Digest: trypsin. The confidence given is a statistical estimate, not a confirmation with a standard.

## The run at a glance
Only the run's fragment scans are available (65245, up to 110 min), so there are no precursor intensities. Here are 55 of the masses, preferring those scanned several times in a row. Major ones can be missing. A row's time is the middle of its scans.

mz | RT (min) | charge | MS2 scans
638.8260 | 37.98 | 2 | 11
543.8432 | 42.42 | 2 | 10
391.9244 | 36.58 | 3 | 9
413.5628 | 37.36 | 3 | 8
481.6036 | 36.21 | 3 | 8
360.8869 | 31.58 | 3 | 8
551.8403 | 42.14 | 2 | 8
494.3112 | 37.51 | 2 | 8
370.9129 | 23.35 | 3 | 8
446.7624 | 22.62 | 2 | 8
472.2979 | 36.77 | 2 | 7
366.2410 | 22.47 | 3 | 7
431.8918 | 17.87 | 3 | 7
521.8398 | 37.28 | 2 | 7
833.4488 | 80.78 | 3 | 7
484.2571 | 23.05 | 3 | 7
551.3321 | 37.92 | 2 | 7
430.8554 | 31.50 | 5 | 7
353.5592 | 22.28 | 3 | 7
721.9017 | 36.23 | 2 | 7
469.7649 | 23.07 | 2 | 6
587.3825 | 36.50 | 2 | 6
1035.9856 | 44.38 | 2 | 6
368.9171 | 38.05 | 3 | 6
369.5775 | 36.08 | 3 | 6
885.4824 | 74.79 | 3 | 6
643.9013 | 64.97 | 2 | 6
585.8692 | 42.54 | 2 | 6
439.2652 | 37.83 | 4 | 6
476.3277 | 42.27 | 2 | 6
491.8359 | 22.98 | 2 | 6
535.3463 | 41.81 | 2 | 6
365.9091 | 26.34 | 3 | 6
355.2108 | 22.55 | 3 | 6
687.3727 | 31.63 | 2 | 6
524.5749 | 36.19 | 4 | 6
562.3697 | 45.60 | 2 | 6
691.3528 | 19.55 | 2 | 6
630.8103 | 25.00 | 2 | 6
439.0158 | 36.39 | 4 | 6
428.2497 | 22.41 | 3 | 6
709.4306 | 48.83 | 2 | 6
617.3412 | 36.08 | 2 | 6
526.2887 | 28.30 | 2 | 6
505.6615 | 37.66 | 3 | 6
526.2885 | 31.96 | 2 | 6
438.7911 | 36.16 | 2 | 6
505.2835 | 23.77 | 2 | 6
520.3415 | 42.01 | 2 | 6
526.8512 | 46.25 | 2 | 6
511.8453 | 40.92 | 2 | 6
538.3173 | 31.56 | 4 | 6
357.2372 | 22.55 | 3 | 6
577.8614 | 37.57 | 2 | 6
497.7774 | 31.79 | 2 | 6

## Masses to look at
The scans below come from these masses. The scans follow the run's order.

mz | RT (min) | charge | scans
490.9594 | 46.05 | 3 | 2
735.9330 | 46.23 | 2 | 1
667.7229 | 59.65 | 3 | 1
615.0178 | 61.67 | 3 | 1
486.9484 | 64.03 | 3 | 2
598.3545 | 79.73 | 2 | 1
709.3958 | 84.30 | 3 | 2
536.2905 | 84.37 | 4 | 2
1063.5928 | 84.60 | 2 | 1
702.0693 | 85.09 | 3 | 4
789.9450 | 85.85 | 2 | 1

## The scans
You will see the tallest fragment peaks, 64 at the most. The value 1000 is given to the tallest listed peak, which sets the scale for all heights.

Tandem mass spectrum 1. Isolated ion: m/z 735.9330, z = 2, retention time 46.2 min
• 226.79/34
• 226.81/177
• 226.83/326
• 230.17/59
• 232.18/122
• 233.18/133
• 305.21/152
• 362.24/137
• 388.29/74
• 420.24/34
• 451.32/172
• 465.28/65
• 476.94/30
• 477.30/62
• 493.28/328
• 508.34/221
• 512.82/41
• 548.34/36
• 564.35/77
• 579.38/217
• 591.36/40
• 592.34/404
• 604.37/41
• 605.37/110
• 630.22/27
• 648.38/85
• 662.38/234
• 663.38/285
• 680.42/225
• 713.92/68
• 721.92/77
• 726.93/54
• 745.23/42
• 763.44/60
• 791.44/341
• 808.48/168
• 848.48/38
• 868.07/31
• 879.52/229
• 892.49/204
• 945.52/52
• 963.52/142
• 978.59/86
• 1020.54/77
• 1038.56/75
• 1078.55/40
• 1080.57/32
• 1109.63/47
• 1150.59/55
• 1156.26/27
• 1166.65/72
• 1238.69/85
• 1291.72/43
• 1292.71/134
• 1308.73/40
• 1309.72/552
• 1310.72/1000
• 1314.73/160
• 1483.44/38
Assignment: [TMTpro]-GMVAQTAGK[TMTpro]
Estimated confidence: 0.99
Interpreted peaks: 592.34 b3, 791.44 b5, 493.28 b2, 663.38 b4, 879.52 y6, 680.42 y4, 508.34 y2, 579.38 y3, 892.49 b6, 451.32 y1, 808.48 y5, 305.21 tag ion, 963.52 b7, 362.24 b1, 978.59 y7, 564.35 a3, 1020.54 b8, 465.28 a2, 763.44 a5, 726.93 precursor-H2O++, 945.52 b7-H2O, 1109.63 y8

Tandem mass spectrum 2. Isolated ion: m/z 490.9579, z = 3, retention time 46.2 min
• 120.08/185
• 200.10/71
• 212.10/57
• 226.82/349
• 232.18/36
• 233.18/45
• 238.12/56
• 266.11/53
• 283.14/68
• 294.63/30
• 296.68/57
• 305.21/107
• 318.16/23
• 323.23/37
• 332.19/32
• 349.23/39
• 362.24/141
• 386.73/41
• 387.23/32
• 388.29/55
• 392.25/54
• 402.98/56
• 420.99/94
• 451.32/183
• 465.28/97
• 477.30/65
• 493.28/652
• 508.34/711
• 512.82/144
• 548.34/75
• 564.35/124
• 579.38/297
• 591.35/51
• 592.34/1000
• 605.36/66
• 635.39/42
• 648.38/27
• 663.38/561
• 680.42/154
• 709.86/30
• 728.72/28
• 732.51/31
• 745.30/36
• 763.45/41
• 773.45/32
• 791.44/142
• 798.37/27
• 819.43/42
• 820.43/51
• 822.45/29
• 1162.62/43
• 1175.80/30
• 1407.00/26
The same neutral mass as scan 1, at another charge and at about the same time. Shared peaks include scan 1's b2, b3, b4, b5, y1, y2, y3 and y4.
Assignment: [TMTpro]-GMVAQTAGK[TMTpro]
Estimated confidence: 0.99
Interpreted peaks: 592.34 b3, 508.34 y2, 493.28 b2, 663.38 b4, 579.38 y3, 451.32 y1, 680.42 y4, 791.44 b5, 362.24 b1, 564.35 a3, 305.21 tag ion, 465.28 a2, 200.10 int AQ, 635.39 a4, 763.45 a5

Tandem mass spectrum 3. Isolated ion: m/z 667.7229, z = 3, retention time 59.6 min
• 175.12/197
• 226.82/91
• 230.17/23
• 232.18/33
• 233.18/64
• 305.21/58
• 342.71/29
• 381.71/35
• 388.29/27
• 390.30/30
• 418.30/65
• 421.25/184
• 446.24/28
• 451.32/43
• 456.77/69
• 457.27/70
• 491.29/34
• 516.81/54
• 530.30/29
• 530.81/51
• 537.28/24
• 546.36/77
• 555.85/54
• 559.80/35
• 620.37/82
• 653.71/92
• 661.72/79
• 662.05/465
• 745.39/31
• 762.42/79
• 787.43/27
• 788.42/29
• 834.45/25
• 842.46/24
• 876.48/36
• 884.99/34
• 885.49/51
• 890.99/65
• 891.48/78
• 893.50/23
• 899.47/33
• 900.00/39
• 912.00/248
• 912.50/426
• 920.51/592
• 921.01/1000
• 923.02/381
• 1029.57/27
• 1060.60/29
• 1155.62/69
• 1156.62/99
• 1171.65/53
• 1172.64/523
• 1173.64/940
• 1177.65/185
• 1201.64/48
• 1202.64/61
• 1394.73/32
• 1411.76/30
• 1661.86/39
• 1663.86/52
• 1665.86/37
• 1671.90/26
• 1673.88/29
Assignment: [TMTpro]-WRDEINIYK[TMTpro]R
Estimated confidence: 0.99
Interpreted peaks: 662.05 precursor-NH3+++, 175.12 y1, 620.37 y7++, 661.72 precursor-H2O+++, 762.42 b3, 305.21 tag ion, 555.85 y6++, 381.71 b3++, 559.80 b6++, 491.29 b1, 1394.73 b8, 745.39 b3-NH3, 446.24 b4++

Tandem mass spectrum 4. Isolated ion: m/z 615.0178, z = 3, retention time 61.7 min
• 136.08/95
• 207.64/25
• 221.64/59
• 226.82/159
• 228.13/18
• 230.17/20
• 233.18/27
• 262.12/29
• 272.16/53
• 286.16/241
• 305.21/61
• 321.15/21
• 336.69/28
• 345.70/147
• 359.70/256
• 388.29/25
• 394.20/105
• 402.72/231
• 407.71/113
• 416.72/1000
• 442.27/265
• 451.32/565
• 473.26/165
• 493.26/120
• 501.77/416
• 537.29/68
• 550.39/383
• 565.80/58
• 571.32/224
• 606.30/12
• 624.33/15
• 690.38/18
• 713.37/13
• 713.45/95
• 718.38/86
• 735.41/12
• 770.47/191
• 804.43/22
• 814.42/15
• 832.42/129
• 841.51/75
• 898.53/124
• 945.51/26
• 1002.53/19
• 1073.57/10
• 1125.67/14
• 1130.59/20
Assignment: [TMTpro]-HEFNLGAGYVK[TMTpro]
Estimated confidence: 0.99
Interpreted peaks: 416.72 b4++, 451.32 y1, 501.77 b6++, 550.39 y2, 442.27 b1, 359.70 b3++, 286.16 b2++, 571.32 b2, 770.47 y4, 473.26 b5++, 832.42 b4, 898.53 y6, 493.26 b6-NH3++, 407.71 b4-H2O++, 713.45 y3, 136.08 immonium Y, 718.38 b3, 841.51 y5, 537.29 b7++, 305.21 tag ion, 221.64 b1++, 565.80 b8++, 262.12 int FN, 945.51 b5, 804.43 a4, 1130.59 b8, 1002.53 b6, 690.38 a3, 228.13 int NL, 814.42 b4-H2O, 1073.57 b7

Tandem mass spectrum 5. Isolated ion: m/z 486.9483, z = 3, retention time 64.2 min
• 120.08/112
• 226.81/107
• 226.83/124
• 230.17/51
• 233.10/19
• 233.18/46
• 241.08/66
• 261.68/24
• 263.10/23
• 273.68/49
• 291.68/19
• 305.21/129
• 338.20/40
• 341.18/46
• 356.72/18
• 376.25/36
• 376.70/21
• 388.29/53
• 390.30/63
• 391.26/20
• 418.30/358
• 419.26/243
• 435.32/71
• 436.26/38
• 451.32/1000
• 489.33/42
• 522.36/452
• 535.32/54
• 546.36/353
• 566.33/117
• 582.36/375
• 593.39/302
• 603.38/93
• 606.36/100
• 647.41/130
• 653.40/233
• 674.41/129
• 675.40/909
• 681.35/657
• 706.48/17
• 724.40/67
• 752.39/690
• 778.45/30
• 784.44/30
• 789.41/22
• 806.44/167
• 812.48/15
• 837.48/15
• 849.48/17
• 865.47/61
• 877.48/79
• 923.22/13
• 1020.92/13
Assignment: [TMTpro]-LQEMAMK[TMTpro]
Estimated confidence: 0.99
Interpreted peaks: 451.32 y1, 675.40 b3, 582.36 y2, 418.30 b1, 546.36 b2, 653.40 y3, 806.44 b4, 647.41 a3, 305.21 tag ion, 877.48 b5, 390.30 a1, 784.44 y4, 778.45 a4, 789.41 b4-NH3, 291.68 y2++, 849.48 a5

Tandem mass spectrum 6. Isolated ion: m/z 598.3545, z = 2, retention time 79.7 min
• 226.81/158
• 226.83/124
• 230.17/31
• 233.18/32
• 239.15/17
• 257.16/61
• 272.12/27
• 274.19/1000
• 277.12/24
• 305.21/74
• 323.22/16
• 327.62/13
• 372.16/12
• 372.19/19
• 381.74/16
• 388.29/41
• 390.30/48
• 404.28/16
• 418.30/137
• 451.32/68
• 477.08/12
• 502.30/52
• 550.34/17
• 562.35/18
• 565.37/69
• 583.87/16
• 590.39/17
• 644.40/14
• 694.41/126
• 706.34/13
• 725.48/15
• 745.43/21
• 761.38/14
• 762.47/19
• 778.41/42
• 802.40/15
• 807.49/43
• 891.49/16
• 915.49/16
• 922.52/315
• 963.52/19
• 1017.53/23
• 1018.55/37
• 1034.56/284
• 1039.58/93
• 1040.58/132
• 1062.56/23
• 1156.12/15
Assignment: [TMTpro]-LFELDVR
Estimated confidence: 0.90
Interpreted peaks: 274.19 y2, 922.52 b5, 418.30 b1, 694.41 b3, 305.21 tag ion, 565.37 b2, 257.16 y2-NH3, 502.30 y4, 390.30 a1, 807.49 b4, 778.41 y6, 277.12 int FE, 372.19 y3-NH3, 761.38 y6-NH3

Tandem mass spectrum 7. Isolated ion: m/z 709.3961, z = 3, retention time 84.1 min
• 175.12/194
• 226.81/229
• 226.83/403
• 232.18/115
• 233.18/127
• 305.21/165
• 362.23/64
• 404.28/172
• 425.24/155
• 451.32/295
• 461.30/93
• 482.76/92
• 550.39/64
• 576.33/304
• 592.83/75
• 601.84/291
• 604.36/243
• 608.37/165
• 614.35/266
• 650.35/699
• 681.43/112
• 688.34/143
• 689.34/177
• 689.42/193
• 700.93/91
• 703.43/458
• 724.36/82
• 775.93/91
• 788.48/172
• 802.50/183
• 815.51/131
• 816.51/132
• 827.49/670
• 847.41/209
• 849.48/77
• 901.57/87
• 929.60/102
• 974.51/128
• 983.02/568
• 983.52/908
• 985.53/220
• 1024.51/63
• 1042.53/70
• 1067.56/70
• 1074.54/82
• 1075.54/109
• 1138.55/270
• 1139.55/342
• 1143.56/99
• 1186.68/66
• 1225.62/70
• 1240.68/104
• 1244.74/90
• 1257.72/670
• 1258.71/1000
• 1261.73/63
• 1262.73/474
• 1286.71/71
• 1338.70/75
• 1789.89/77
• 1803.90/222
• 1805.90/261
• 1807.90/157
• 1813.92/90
Assignment: [TMTpro]-VGDIVIFNDGYGVK[TMTpro] + a sodium ion in place of a proton (+21.982 Da) (site open)
Estimated confidence: 0.90
Interpreted peaks: 827.49 y5, 576.33 b3, 451.32 y1, 689.42 b4, 788.48 b5, 404.28 b1, 305.21 tag ion, 461.30 b2, 482.76 y6++, 775.93 y11++, 901.57 b6, 1338.70 y9, 1225.62 y8, 550.39 y2

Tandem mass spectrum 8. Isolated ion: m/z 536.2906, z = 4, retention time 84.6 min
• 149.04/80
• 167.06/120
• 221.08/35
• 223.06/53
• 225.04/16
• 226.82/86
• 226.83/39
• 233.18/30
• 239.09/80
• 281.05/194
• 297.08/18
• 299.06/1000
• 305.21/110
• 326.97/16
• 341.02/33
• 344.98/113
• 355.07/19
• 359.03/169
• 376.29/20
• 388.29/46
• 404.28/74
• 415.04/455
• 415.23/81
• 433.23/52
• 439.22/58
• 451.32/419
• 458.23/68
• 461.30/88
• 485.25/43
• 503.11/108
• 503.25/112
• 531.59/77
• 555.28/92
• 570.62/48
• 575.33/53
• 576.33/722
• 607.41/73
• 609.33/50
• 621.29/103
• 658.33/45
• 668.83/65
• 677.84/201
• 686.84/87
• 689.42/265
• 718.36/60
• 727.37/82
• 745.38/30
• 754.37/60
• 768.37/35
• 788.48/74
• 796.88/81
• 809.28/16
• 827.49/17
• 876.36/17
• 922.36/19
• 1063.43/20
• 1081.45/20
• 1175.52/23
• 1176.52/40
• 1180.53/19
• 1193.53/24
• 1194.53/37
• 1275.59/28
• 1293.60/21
Compared with scan 7, this peptide measures about 15.97 Da heavier. The peaks in common include scan 7's b1, b2, b3, b4, b5, y1 and y5.
Assignment: [TMTpro]-VGDIVIFNDGYGVK[TMTpro] and a calcium ion in place of two protons (+37.947 Da), position not fixed by the fragments
Estimated confidence: 0.90
Interpreted peaks: 576.33 b3, 451.32 y1, 689.42 b4, 677.84 y9++, 305.21 tag ion, 621.29 y8++, 461.30 b2, 727.37 y10++, 404.28 b1, 788.48 b5, 607.41 y3, 668.83 y9-H2O++, 718.36 y10-H2O++, 376.29 a1, 827.49 y5

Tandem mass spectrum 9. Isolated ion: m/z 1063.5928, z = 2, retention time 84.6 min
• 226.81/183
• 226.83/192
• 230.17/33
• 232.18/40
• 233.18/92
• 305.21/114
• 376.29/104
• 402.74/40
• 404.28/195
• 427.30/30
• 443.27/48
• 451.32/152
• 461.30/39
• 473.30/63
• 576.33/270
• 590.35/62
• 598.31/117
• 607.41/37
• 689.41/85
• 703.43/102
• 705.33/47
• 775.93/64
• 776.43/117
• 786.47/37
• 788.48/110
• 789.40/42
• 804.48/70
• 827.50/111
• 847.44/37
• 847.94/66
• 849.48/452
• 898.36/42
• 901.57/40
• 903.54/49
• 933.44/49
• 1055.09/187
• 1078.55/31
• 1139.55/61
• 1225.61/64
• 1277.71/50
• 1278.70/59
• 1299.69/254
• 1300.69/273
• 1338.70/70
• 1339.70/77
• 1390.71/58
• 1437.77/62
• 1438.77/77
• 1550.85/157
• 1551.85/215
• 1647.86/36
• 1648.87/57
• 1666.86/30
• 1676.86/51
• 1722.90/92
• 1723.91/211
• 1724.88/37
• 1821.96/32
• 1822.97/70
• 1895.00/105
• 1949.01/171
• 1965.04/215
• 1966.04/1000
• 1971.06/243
Same neutral mass as scan 7, in a different charge state. Shared peaks include that scan's b4, b5, b6, y1, y5, y8, y9 and y11++.
Assignment: [TMTpro]-VGDIVIFNDGYGVK[TMTpro] and a sodium ion in place of a proton (+21.982 Da), position not fixed by the fragments
Estimated confidence: 0.90
Interpreted peaks: 1300.69 b9 13C, 576.33 b3, 1299.69 b9, 1551.85 y11 13C, 404.28 b1, 1055.09 precursor-NH3++, 1550.85 y11, 451.32 y1, 776.43 y11++ 13C, 305.21 tag ion, 827.50 y5, 788.48 b5, 376.29 a1, 1722.90 y13, 689.41 b4, 1438.77 y10 13C, 1339.70 y9 13C, 1338.70 y9, 1225.61 y8, 775.93 y11++, 1437.77 y10, 901.57 b6, 461.30 b2, 607.41 y3, 1647.86 y12-H2O, 1078.55 y7

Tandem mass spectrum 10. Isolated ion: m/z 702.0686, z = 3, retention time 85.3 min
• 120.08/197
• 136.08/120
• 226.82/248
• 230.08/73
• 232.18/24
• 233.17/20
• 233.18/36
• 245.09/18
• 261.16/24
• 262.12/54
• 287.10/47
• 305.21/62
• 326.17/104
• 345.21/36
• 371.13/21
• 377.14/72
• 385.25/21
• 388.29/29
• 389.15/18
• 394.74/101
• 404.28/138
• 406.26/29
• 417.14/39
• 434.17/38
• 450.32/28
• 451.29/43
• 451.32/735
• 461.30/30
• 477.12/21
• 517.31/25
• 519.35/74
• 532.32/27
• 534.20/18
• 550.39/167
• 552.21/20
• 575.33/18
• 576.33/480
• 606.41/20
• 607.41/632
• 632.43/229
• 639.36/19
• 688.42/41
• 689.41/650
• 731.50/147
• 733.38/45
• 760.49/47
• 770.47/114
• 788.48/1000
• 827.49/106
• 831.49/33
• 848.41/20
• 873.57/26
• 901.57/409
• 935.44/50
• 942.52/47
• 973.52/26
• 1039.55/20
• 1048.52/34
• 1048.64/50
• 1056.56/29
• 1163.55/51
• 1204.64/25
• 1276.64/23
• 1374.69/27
Against scan 7, the neutral mass is about 21.98 Da lighter. Shared peaks include that scan's b2, b3, b4, b5, b6, y1, y2 and y5.
Assignment: [TMTpro]-VGDIVIFNDGYGVK[TMTpro]
Estimated confidence: 0.99
Interpreted peaks: 788.48 b5, 451.32 y1, 689.41 b4, 607.41 y3, 576.33 b3, 901.57 b6, 120.08 immonium F, 550.39 y2, 404.28 b1, 136.08 immonium Y, 770.47 y4, 827.49 y5, 230.08 int ND, 377.14 int FND, 305.21 tag ion, 262.12 int FN, 1048.64 b7, 942.52 y6, 287.10 int NDG, 760.49 a5, 434.17 int FNDG, 461.30 b2, 1056.56 y7, 873.57 a6, 261.16 int IF, 233.17 int IF-CO, 1039.55 y7-NH3

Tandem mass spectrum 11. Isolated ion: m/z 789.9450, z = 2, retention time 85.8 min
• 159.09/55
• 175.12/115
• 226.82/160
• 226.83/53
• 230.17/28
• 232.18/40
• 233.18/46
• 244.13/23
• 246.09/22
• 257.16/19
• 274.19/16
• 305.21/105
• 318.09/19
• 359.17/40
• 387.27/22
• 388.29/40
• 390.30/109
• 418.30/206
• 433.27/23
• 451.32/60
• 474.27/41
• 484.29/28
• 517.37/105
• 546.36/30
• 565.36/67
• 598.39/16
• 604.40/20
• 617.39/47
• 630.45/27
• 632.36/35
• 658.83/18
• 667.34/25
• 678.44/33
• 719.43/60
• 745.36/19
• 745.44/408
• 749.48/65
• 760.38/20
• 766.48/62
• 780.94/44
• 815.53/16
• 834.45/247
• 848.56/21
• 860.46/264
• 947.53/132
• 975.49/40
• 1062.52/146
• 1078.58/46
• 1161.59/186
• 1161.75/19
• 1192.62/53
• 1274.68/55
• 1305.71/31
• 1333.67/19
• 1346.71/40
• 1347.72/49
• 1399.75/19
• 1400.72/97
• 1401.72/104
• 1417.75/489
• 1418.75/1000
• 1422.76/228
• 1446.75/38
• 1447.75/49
Assignment: [TMTpro]-LVSDDIMNLVR
Estimated confidence: 0.99
Interpreted peaks: 745.44 y6, 860.46 y7, 834.45 b5, 418.30 b1, 1161.59 y10, 1062.52 y9, 947.53 b6, 175.12 y1, 390.30 a1, 305.21 tag ion, 517.37 b2, 719.43 b4, 1192.62 b8, 1078.58 b7, 780.94 precursor-H2O++, 359.17 int IMN, 975.49 y8, 632.36 y5, 1305.71 b9, 484.29 y4-NH3, 387.27 y3, 246.09 int MN, 604.40 b3, 318.09 int SDD, 257.16 y2-NH3, 274.19 y2
Another precursor seems to contribute: [TMTpro]-QLAEDPFNNWVALNK[TMTpro], 3+, precursor 789.77. Ions: 451.32 y1, 546.36 b2, 565.36 y2, 617.39 b3, 678.44 y3, 749.48 y4, 848.56 y5, 1333.67 b9

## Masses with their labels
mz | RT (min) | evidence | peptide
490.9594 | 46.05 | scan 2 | [TMTpro]-GMVAQTAGK[TMTpro]
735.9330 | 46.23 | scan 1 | [TMTpro]-GMVAQTAGK[TMTpro]
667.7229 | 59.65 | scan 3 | [TMTpro]-WRDEINIYK[TMTpro]R
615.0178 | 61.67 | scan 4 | [TMTpro]-HEFNLGAGYVK[TMTpro]
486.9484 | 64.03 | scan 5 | [TMTpro]-LQEMAMK[TMTpro]
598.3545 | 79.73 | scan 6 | [TMTpro]-LFELDVR
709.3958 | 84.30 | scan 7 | [TMTpro]-VGDIVIFNDGYGVK[TMTpro] with a sodium ion in place of a proton (+21.982 Da) (unlocalised)
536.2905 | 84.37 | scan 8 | [TMTpro]-VGDIVIFNDGYGVK[TMTpro] with a calcium ion in place of two protons (+37.947 Da) (unlocalised)
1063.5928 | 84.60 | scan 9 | [TMTpro]-VGDIVIFNDGYGVK[TMTpro] with a sodium ion in place of a proton (+21.982 Da) (unlocalised)
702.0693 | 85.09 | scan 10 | [TMTpro]-VGDIVIFNDGYGVK[TMTpro]
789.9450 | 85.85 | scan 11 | [TMTpro]-LVSDDIMNLVR